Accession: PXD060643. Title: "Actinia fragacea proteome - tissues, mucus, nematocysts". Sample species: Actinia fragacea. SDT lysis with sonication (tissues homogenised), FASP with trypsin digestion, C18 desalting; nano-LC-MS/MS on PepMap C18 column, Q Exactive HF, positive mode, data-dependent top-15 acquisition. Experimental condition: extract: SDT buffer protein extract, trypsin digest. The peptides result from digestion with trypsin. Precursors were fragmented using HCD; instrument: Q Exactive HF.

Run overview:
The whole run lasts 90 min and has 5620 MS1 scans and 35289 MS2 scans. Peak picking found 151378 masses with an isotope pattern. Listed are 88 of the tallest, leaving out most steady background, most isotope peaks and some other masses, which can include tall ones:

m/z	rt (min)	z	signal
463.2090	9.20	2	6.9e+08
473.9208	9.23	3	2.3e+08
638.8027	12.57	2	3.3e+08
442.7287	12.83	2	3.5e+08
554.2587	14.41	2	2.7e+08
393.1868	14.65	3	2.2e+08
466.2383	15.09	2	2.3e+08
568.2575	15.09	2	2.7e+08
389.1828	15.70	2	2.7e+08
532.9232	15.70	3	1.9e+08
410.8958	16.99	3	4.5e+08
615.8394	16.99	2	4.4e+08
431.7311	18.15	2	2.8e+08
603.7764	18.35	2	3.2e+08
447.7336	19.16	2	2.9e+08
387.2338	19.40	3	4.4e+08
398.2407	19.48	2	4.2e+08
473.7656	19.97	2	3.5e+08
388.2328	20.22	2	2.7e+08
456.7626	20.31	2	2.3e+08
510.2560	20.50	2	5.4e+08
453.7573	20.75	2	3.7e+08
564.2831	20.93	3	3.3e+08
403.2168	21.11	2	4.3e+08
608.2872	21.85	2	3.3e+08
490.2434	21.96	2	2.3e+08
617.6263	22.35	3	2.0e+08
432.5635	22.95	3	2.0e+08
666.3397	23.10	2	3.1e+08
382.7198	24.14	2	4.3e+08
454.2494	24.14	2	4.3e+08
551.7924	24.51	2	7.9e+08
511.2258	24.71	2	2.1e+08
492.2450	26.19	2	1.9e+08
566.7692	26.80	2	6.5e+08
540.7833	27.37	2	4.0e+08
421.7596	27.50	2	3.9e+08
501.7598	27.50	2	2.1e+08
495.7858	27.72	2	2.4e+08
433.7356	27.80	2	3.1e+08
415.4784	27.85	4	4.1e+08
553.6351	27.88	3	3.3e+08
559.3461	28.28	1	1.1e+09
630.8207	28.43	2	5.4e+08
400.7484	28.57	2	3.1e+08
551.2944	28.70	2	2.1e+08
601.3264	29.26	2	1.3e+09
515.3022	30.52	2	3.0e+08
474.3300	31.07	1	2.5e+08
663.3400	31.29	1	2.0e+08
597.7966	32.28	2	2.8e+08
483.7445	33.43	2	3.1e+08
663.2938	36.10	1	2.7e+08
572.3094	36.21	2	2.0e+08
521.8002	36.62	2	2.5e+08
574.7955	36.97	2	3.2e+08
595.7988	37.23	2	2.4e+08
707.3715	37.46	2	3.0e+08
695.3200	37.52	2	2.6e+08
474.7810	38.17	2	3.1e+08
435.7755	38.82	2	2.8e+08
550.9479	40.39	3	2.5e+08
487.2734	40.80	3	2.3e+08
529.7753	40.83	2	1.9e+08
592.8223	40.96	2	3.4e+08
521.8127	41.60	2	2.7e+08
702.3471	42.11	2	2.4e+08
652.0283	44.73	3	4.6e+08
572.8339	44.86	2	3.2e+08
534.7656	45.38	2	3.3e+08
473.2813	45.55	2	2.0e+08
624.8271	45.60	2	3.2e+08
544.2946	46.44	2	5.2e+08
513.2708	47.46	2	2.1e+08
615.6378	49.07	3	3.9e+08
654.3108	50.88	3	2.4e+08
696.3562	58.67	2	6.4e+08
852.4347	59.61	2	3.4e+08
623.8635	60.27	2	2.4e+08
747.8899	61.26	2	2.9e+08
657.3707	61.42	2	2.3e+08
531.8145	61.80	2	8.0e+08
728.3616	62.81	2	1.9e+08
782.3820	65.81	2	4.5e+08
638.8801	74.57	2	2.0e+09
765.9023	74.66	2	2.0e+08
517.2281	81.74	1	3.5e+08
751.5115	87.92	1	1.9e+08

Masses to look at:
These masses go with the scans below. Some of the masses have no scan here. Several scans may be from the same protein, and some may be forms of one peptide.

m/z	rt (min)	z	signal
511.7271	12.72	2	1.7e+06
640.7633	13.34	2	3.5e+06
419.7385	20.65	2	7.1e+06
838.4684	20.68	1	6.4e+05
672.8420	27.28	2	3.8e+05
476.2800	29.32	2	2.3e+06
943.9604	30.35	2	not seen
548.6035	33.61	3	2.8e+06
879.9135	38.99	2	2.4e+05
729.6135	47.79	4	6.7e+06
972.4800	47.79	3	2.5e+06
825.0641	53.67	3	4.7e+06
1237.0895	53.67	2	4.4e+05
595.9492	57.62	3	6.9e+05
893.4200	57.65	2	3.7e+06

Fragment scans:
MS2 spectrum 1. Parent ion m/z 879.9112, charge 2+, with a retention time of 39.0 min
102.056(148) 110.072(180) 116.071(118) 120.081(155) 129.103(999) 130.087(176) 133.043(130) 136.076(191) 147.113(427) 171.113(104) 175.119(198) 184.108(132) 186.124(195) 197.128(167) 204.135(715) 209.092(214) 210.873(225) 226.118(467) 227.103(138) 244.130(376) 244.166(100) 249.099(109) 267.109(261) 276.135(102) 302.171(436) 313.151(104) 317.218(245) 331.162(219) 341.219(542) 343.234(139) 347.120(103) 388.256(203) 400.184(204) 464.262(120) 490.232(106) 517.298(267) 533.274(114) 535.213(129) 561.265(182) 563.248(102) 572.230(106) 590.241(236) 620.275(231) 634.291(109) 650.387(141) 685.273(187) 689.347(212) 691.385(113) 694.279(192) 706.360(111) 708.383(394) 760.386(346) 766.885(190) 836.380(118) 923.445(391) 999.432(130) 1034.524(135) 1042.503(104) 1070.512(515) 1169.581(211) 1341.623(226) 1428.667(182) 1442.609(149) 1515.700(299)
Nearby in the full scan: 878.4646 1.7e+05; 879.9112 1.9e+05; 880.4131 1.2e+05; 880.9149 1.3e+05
What each peak is:
* 129.103 = y1-H2O
* 204.135 = y2
* 1070.512 = y10
* 226.118 = b2-H2O
* 147.113 = y1
* 923.445 = y9
* 244.130 = b2
* 760.386 = y8
* 1515.700 = y15
* 517.298 = y5
* 317.218 = y3
* 590.241 = b6
* 1341.623 = y13
* 331.162 = b3
* 689.347 = y7
* 1169.581 = y11
* 400.184 = b4-H2O
* 388.256 = y4
* 186.124 = y2-H2O
* 136.076 = imm. Y
* 1428.667 = y14
* 130.087 = y1-NH3
* 120.081 = imm. F
* 1442.609 = b14
* 102.056 = imm. E
* 227.103 = b2-NH3
* 836.380 = b8
* 634.291 = y12-NH3²⁺
* 572.230 = b6-H2O
* 313.151 = b3-H2O
* 171.113 = internal IG
* 347.120 = internal SSGD
Top hit: DKSSGDVFYAGDEAIGK - almost certain

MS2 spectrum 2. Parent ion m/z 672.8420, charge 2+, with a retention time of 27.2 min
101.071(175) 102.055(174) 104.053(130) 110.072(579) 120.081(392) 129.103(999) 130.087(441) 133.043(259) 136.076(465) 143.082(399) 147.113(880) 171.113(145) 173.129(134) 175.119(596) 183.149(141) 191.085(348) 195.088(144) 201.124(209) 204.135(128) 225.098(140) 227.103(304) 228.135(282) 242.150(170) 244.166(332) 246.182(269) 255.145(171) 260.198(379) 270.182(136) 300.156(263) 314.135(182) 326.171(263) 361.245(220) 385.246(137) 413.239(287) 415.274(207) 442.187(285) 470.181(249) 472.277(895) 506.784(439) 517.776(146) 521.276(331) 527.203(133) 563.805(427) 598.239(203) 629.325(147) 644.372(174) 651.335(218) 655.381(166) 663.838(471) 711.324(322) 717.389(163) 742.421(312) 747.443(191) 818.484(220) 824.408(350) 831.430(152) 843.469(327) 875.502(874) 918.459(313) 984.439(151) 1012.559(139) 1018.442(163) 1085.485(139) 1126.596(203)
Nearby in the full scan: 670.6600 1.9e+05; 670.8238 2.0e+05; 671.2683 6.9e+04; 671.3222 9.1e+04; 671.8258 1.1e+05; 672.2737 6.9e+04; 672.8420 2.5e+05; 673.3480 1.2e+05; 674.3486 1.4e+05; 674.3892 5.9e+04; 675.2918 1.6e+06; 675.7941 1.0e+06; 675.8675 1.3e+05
What each peak is:
* 129.103 = y1-H2O
* 147.113 = y1
* 875.502 = y8
* 110.072 = imm. H
* 663.838 = prec-H2O²⁺
* 130.087 = y1-NH3
* 506.784 = y9²⁺
* 563.805 = y11²⁺
* 260.198 = y2
* 824.408 = b9
* 191.085 = a2
* 521.276 = y4
* 711.324 = b8
* 442.187 = a5
* 133.043 = imm. C(cam)
* 470.181 = b5
* 361.245 = y3
* 818.484 = y7
* 1126.596 = y11
* 598.239 = b7
* 747.443 = y6
* 242.150 = internal GAL
* 984.439 = b10
* 629.325 = y12²⁺
* 195.088 = internal GH
* 1012.559 = y9
* 1085.485 = b11
* 527.203 = b6
* 104.053 = imm. M
Top hit: SMGGHGALIC[+57.0215]TLK - almost certain

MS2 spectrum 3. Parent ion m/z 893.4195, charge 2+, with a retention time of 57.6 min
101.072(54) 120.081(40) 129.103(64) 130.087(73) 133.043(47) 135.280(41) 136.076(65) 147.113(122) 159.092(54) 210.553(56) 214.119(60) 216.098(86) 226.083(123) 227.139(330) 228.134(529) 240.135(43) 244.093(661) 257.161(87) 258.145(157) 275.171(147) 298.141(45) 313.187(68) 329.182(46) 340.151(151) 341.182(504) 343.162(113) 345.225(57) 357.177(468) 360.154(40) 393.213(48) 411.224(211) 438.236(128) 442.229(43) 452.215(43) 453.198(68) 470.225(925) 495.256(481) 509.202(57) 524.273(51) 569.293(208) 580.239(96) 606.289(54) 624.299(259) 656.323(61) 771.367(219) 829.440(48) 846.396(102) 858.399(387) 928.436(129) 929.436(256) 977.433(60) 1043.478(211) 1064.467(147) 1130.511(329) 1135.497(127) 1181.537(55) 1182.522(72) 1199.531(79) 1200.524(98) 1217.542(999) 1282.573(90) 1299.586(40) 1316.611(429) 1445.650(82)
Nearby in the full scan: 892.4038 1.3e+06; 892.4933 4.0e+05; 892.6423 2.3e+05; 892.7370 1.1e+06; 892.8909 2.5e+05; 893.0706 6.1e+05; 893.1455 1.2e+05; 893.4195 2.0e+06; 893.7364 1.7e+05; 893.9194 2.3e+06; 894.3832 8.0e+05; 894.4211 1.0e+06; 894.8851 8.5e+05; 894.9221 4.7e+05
What each peak is:
* 1217.542 = y11
* 470.225 = b4
* 244.093 = internal NE
* 228.134 = internal LN
* 341.182 = b3
* 495.256 = y4
* 357.177 = internal LNE
* 1316.611 = y12
* 858.399 = y7
* 227.139 = b2
* 1130.511 = y10
* 624.299 = y5
* 929.436 = y8
* 771.367 = y6
* 1043.478 = y9
* 569.293 = b5
* 258.145 = y2-NH3
* 275.171 = y2
* 928.436 = b9
* 438.236 = y3
* 226.083 = internal NE-H2O
* 147.113 = y1
* 343.162 = internal NEV
* 1200.524 = y11-NH3
* 257.161 = y2-H2O
* 216.098 = internal NE-CO
* 1445.650 = y13
* 1199.531 = y11-H2O
* 130.087 = y1-NH3
* 313.187 = a3
* 453.198 = b4-NH3
* 136.076 = imm. Y
* 129.103 = y1-H2O
* 656.323 = b6
* 101.072 = imm. Q
* 606.289 = y5-H2O
* 452.215 = b4-H2O
* 442.229 = a4
* 360.154 = internal SSNA
* 120.081 = imm. F
* 1299.586 = y12-NH3
Top hit: [+42.0106]-ALNEVSSNASFEGYQK - almost certain

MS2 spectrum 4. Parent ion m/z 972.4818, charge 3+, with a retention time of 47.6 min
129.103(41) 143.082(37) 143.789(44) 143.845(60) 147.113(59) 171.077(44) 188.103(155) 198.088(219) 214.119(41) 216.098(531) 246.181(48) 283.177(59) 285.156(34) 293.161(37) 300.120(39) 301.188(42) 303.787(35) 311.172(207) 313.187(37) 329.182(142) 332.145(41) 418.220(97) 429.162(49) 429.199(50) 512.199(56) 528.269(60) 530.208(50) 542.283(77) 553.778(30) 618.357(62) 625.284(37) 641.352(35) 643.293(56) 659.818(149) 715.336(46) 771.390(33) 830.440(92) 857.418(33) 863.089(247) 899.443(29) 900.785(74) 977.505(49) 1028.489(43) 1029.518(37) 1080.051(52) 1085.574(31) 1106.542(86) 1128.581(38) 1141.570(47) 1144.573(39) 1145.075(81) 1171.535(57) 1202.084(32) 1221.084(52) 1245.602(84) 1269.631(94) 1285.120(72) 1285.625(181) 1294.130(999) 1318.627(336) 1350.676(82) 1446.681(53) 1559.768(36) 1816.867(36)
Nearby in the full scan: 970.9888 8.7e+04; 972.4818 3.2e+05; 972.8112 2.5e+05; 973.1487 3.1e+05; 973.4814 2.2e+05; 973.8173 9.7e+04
What each peak is:
* 1294.130 = y22²⁺
* 216.098 = b2
* 1318.627 = y11
* 863.089 = y22³⁺
* 198.088 = b2-H2O
* 311.172 = b3-H2O
* 1285.625 = y22-NH3²⁺
* 188.103 = a2
* 659.818 = y11²⁺
* 329.182 = b3
* 830.440 = y7
* 1106.542 = y9
* 1245.602 = y21²⁺
* 1350.676 = y23²⁺
* 1145.075 = y19²⁺ M+1
* 900.785 = y23³⁺
* 1285.120 = y22-H2O²⁺
* 618.357 = y5
* 147.113 = y1
* 643.293 = internal PSDETI
* 1446.681 = y12
* 1080.051 = y18²⁺
* 530.208 = internal PSDET
* 977.505 = y8
* 429.162 = internal PSDE
* 246.181 = y2
* 715.336 = y12-NH3²⁺
* 301.188 = a3
* 129.103 = y1-H2O
* 300.120 = internal PSD
* 1144.573 = y19²⁺
* 1816.867 = y15
* 1559.768 = y13
* 771.390 = y13-H2O²⁺
* 1202.084 = y20²⁺
* 553.778 = y9²⁺
Top hit: NTLPSDETIKQELQPDEFPDRSEVK - almost certain

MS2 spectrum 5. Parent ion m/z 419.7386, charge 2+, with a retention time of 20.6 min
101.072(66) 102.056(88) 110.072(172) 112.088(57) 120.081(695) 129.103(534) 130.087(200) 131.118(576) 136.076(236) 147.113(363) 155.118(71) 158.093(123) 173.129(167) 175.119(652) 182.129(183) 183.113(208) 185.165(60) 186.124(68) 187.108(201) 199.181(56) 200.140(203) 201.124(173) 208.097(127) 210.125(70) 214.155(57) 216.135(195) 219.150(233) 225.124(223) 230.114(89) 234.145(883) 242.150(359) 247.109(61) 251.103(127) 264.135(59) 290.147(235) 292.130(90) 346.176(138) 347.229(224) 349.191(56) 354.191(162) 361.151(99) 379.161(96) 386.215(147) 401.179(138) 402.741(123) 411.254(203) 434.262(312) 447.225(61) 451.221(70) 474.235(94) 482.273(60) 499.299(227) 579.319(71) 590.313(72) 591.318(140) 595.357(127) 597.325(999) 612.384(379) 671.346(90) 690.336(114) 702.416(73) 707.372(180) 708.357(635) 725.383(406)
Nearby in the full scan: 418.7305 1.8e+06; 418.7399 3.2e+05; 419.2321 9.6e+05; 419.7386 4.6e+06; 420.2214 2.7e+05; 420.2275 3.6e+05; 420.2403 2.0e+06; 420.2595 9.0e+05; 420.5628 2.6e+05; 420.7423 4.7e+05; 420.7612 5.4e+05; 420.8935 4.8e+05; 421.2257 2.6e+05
What each peak is:
* 597.325 = y5
* 234.145 = y2
* 708.357 = y6-NH3
* 129.103 = y1-H2O
* 725.383 = y6
* 147.113 = y1
* 242.150 = b2
* 434.262 = y4
* 136.076 = imm. Y
* 347.229 = y3
* 225.124 = b2-NH3
* 183.113 = internal SI-H2O
* 130.087 = y1-NH3
* 216.135 = y2-H2O
* 707.372 = y6-H2O
* 201.124 = internal SI
* 173.129 = internal SI-CO
* 354.191 = y6-H2O²⁺
* 251.103 = internal YS
* 361.151 = internal QYS-H2O
* 379.161 = internal QYS
* 474.235 = b4-H2O
* 292.130 = internal QY
* 579.319 = y5-H2O
* 451.221 = internal YSIS
* 101.072 = imm. Q
* 264.135 = internal QY-CO
* 214.155 = a2
Top hit: IQYSISK - almost certain

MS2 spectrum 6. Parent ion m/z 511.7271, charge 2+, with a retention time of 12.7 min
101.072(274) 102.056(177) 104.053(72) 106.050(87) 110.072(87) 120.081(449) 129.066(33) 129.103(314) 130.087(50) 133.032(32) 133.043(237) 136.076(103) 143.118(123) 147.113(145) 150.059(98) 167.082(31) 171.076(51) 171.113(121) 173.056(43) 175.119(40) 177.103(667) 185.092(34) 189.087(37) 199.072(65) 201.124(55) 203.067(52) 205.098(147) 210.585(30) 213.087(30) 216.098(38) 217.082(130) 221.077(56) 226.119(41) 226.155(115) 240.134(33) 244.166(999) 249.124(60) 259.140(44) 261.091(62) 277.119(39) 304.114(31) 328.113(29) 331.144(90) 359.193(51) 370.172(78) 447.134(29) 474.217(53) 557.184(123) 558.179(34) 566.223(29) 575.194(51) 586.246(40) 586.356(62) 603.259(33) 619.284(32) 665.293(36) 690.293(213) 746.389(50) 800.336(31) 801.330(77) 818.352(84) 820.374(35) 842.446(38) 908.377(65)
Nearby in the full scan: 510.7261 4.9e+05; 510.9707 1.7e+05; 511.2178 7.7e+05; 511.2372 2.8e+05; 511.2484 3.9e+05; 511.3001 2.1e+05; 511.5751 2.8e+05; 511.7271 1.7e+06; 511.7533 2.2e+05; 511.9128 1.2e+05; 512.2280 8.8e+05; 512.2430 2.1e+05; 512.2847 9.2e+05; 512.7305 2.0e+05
What each peak is:
* 244.166 = y2
* 177.103 = a2
* 120.081 = imm. F
* 129.103 = y1-H2O
* 101.072 = imm. Q
* 690.293 = y6
* 102.056 = imm. E
* 205.098 = b2
* 147.113 = y1
* 217.082 = internal SE
* 226.155 = y2-H2O
* 818.352 = y7
* 801.330 = y7-NH3
* 199.072 = internal SE-H2O
* 474.217 = y4
* 359.193 = y3
* 130.087 = y1-NH3
* 216.098 = internal QS
* 189.087 = internal SE-CO
* 185.092 = internal DP-CO
* 603.259 = y5
* 800.336 = y7-H2O
* 213.087 = internal DP
* 447.134 = internal SEDD
* 328.113 = internal DDP
Top hit: GFQSEDDPK - almost certain

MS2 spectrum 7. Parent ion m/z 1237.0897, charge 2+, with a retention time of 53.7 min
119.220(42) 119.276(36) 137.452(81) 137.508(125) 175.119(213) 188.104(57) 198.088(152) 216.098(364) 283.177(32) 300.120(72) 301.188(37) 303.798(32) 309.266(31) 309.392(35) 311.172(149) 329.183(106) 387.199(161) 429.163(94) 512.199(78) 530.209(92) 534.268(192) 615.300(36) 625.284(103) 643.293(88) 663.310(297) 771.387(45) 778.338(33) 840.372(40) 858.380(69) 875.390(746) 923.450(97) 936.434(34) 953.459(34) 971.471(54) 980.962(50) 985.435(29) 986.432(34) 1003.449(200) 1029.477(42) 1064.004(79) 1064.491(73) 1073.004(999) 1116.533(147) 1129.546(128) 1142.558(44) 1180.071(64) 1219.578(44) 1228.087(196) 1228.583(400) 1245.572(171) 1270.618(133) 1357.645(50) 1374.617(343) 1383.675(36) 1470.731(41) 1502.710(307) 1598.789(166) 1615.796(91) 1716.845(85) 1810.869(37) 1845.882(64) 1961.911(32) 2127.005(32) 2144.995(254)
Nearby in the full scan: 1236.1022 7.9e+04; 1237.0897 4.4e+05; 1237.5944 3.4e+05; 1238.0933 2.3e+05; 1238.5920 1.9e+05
Compared with scan 4, this peptide measures about 442.26 Da lighter. Shared peaks include that scan's b2 and b3. Moved by the same mass, divided by the ion's charge: that scan's y15 to 1374.617 (y11 here), y19²⁺ to 923.450 (y15²⁺ here), y20²⁺ to 980.962 (y16²⁺ here), y22²⁺ to 1073.004 (y18²⁺ here), y23²⁺ to 1129.546 (y19²⁺ here).
What each peak is:
* 1073.004 = y18²⁺
* 875.390 = y7
* 1228.583 = prec-H2O²⁺ M+1
* 216.098 = b2
* 1374.617 = y11
* 1502.710 = y12
* 663.310 = y5
* 2144.995 = y18
* 175.119 = y1
* 1003.449 = y8
* 1228.087 = prec-H2O²⁺
* 534.268 = y4
* 1245.572 = y10
* 1598.789 = b14
* 387.199 = y3
* 198.088 = b2-H2O
* 311.172 = b3-H2O
* 1116.533 = y9
* 1129.546 = y19²⁺
* 329.183 = b3
* 923.450 = y15²⁺
* 429.163 = internal PSDE
* 530.209 = internal PSDET
* 1615.796 = y13
* 643.293 = internal PSDETI
* 1716.845 = y14
* 1064.004 = y18-H2O²⁺
* 1064.491 = y18-NH3²⁺
* 300.120 = internal PSD
* 858.380 = b8
* 1180.071 = y20²⁺
* 1845.882 = y15
* 188.104 = a2
* 971.471 = b9
* 980.962 = y16²⁺
* 1357.645 = b12
* 1470.731 = b13
* 840.372 = b8-H2O
* 301.188 = a3
* 1810.869 = b16
* 953.459 = b9-H2O
* 986.432 = y8-NH3
* 778.338 = y6
* 2127.005 = y18-H2O
* 985.435 = y8-H2O
Top hit: NTLPSDETIKQ[+0.9840]ELQPDEFPDR - almost certain

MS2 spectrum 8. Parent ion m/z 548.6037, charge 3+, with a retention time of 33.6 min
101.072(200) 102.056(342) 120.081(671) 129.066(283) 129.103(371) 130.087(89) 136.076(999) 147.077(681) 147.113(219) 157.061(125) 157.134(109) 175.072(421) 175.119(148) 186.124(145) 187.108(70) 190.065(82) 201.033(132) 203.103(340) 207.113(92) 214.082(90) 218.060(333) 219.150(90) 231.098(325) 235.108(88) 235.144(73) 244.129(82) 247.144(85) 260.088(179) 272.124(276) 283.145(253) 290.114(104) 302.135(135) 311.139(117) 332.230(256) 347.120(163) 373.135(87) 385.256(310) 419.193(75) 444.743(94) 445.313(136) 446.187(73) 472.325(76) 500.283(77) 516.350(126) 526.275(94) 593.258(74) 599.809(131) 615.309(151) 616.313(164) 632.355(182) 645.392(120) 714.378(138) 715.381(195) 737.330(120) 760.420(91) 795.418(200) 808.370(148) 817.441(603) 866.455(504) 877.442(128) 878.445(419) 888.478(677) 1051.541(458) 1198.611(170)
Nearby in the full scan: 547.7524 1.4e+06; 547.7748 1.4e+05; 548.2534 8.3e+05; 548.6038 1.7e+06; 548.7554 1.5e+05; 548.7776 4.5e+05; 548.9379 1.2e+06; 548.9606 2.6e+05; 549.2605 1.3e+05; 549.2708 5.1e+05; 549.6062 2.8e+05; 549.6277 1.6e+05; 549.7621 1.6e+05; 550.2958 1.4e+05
What each peak is:
* 136.076 = imm. Y
* 147.077 = a2
* 888.478 = y9
* 120.081 = imm. F
* 817.441 = y8
* 1051.541 = y10
* 175.072 = b2
* 129.103 = y1-H2O
* 102.056 = imm. E
* 129.066 = internal AG
* 272.124 = internal GDV
* 332.230 = y3
* 283.145 = internal FY-CO
* 147.113 = y1
* 101.072 = internal AG-CO
* 260.088 = internal SGD
* 1198.611 = y11
* 347.120 = b4
* 186.124 = internal GK
* 445.313 = y4
* 599.809 = y11²⁺
* 516.350 = y5
* 157.061 = b2-H2O
* 645.392 = y6
* 311.139 = internal FY
* 526.275 = y10²⁺
* 444.743 = y9²⁺
* 207.113 = internal YA-CO
* 760.420 = y7
* 214.082 = b3-H2O
* 219.150 = internal VF-CO
* 130.087 = y1-NH3
* 235.108 = internal YA
* 373.135 = internal AGDE
* 247.144 = internal VF
* 419.193 = internal GDVF
* 593.258 = b6
* 446.187 = b5
Top hit: SSGDVFYAGDEAIGKK - almost certain

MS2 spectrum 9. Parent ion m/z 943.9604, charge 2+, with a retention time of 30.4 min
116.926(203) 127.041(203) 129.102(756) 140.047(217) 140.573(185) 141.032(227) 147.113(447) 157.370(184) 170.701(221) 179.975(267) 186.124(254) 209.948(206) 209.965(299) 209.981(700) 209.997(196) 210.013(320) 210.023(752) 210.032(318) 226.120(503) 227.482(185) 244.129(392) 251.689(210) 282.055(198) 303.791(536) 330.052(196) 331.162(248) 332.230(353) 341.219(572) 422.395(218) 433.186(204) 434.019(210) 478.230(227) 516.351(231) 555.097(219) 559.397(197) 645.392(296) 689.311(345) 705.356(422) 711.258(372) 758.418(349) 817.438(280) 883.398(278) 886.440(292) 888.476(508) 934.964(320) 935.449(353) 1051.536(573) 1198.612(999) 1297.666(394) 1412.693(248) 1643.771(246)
Against scan 1, this peptide measures about 128.10 Da heavier. The peaks in common include that scan's b2, b3 and y1. Moved by the same mass: scan 1's y2 to 332.230 (y3 here), y4 to 516.351 (y5 here), y5 to 645.392 (y6 here), y7 to 817.438 (y8 here), y8 to 888.476 (y9 here).
What each peak is:
* 1198.612 = y11
* 129.102 = y1-H2O
* 1051.536 = y10
* 888.476 = y9
* 226.120 = b2-H2O
* 147.113 = y1
* 1297.666 = y12
* 244.129 = b2
* 332.230 = y3
* 935.449 = prec-NH3²⁺
* 689.311 = b7
* 934.964 = prec-H2O²⁺
* 645.392 = y6
* 886.440 = y17²⁺
* 817.438 = y8
* 186.124 = internal GK
* 1412.693 = y13
* 331.162 = b3
* 1643.771 = y16
* 516.351 = y5
Top hit: DKSSGDVFYAGDEAIGKK - almost certain

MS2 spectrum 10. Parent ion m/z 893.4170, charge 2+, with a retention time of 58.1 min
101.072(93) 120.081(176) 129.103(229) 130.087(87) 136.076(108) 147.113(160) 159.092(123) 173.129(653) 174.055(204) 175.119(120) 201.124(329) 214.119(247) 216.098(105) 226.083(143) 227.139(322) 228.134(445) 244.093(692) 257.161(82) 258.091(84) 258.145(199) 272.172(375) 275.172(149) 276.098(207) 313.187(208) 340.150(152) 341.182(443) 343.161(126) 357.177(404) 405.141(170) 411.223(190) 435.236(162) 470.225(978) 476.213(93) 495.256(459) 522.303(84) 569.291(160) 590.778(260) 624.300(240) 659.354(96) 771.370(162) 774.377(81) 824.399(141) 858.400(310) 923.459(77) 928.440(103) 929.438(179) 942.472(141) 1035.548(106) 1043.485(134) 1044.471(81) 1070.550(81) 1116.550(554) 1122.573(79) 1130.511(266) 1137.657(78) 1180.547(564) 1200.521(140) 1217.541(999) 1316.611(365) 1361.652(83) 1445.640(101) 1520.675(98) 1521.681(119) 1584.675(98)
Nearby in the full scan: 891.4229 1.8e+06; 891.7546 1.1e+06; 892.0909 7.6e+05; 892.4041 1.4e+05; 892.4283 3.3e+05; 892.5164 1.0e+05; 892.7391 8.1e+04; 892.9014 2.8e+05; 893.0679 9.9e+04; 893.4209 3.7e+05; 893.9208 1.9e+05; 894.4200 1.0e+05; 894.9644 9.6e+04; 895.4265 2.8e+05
Same precursor as scan 3. Recurring here: scan 3's y5, y6, y7, y8, y9, y10, y11 and y12.
What each peak is:
* 1217.541 = y11
* 470.225 = b4
* 244.093 = internal NE
* 495.256 = y4
* 228.134 = internal LN
* 341.182 = b3
* 357.177 = internal LNE
* 1316.611 = y12
* 227.139 = b2
* 858.400 = y7
* 1130.511 = y10
* 624.300 = y5
* 129.103 = y1-H2O
* 313.187 = a3
* 258.145 = y2-NH3
* 929.438 = y8
* 120.081 = imm. F
* 771.370 = y6
* 569.291 = b5
* 147.113 = y1
* 275.172 = y2
* 226.083 = internal NE-H2O
* 1200.521 = y11-NH3
* 1043.485 = y9
* 343.161 = internal NEV
* 136.076 = imm. Y
* 216.098 = internal NE-CO
* 928.440 = b9
* 101.072 = imm. Q
* 130.087 = y1-NH3
* 257.161 = y2-H2O
Top hit: [+42.0106]-ALNEVSSNASFEGYQK - almost certain

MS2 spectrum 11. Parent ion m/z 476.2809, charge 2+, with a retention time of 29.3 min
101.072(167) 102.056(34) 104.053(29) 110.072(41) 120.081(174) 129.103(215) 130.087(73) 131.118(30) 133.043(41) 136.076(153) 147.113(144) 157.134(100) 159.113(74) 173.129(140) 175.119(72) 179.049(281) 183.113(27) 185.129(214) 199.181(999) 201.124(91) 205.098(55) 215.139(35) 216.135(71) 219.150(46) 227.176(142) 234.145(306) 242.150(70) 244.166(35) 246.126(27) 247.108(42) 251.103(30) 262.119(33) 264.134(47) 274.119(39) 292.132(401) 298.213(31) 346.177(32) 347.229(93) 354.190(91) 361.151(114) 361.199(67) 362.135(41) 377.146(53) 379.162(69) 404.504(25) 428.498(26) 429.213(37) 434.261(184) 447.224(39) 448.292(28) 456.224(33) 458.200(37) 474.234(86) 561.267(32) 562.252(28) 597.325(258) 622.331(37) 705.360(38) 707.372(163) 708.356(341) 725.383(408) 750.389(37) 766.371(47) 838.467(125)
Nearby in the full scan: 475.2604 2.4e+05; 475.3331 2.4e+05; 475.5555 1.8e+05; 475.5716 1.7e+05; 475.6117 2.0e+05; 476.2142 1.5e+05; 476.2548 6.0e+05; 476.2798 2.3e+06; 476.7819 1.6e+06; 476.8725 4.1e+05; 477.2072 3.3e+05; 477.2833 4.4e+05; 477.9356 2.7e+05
Against scan 5, this peptide measures about 113.08 Da heavier. Shared peaks include that scan's y1, y2, y3, y4, y5 and y6.
What each peak is:
* 199.181 = a2
* 725.383 = y6
* 708.356 = y6-NH3
* 234.145 = y2
* 597.325 = y5
* 129.103 = y1-H2O
* 434.261 = y4
* 101.072 = imm. Q
* 707.372 = y6-H2O
* 136.076 = imm. Y
* 147.113 = y1
* 227.176 = b2
* 173.129 = internal SI-CO
* 838.467 = y7
* 361.151 = internal QYS-H2O
* 347.229 = y3
* 354.190 = y6-H2O²⁺
* 201.124 = internal SI
* 130.087 = y1-NH3
* 216.135 = y2-H2O
* 242.150 = internal IQ
* 379.162 = internal QYS
* 251.103 = internal YS
* 183.113 = internal SI-H2O
Top hit: LIQYSISK - almost certain

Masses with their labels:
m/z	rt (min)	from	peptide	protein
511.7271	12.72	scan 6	GFQSEDDPK	Actin-like (A0A6P8IPH7)
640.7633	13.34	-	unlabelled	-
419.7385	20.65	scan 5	IQYSISK	Actin-like (A0A6P8IPH7)
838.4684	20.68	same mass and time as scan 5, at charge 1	IQYSISK	Actin-like (A0A6P8IPH7)
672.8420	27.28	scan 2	SMGGHGALIC[+57.0215]TLK	S-formylglutathione hydrolase (A0A6P8IPS6)
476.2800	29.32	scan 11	LIQYSISK	Actin-like (A0A6P8IPH7)
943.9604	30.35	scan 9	DKSSGDVFYAGDEAIGKK	Actin-like (A0A6P8IPH7)
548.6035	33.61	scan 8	SSGDVFYAGDEAIGKK	Actin-like (A0A6P8IPH7)
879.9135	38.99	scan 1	DKSSGDVFYAGDEAIGK	Actin-like (A0A6P8IPH7)
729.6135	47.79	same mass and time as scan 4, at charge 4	NTLPSDETIKQELQPDEFPDRSEVK	Microtubule-associated protein futsch-like (A0A6P8ICI1)
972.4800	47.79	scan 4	NTLPSDETIKQELQPDEFPDRSEVK	Microtubule-associated protein futsch-like (A0A6P8ICI1)
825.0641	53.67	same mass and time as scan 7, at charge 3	NTLPSDETIKQ[+0.9840]ELQPDEFPDR	Microtubule-associated protein futsch-like (A0A6P8ICI1)
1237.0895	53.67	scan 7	NTLPSDETIKQ[+0.9840]ELQPDEFPDR	Microtubule-associated protein futsch-like (A0A6P8ICI1)
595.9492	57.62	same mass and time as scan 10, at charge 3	[+42.0106]-ALNEVSSNASFEGYQK	S-formylglutathione hydrolase (A0A6P8IPS6)
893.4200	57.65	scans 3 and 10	[+42.0106]-ALNEVSSNASFEGYQK	S-formylglutathione hydrolase (A0A6P8IPS6)

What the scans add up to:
- Scans 1, 5, 6, 8, 9 and 11: 6 peptides of Actin-like (LOC116303049, A0A6P8IPH7, Actinia tenebrosa). These scans cover residues 16-24, 34-51 and 250-257 of its 350 residues.
- Scans 2, 3 and 10: 2 peptides of S-formylglutathione hydrolase (LOC116303122, A0A6P8IPS6, Actinia tenebrosa). These scans cover residues 2-17 and 149-161 of its 281 residues.
- Scans 4 and 7: 2 peptides of Microtubule-associated protein futsch-like (LOC116298974, A0A6P8ICI1, Actinia tenebrosa). These scans cover residues 28-52 of its 348 residues.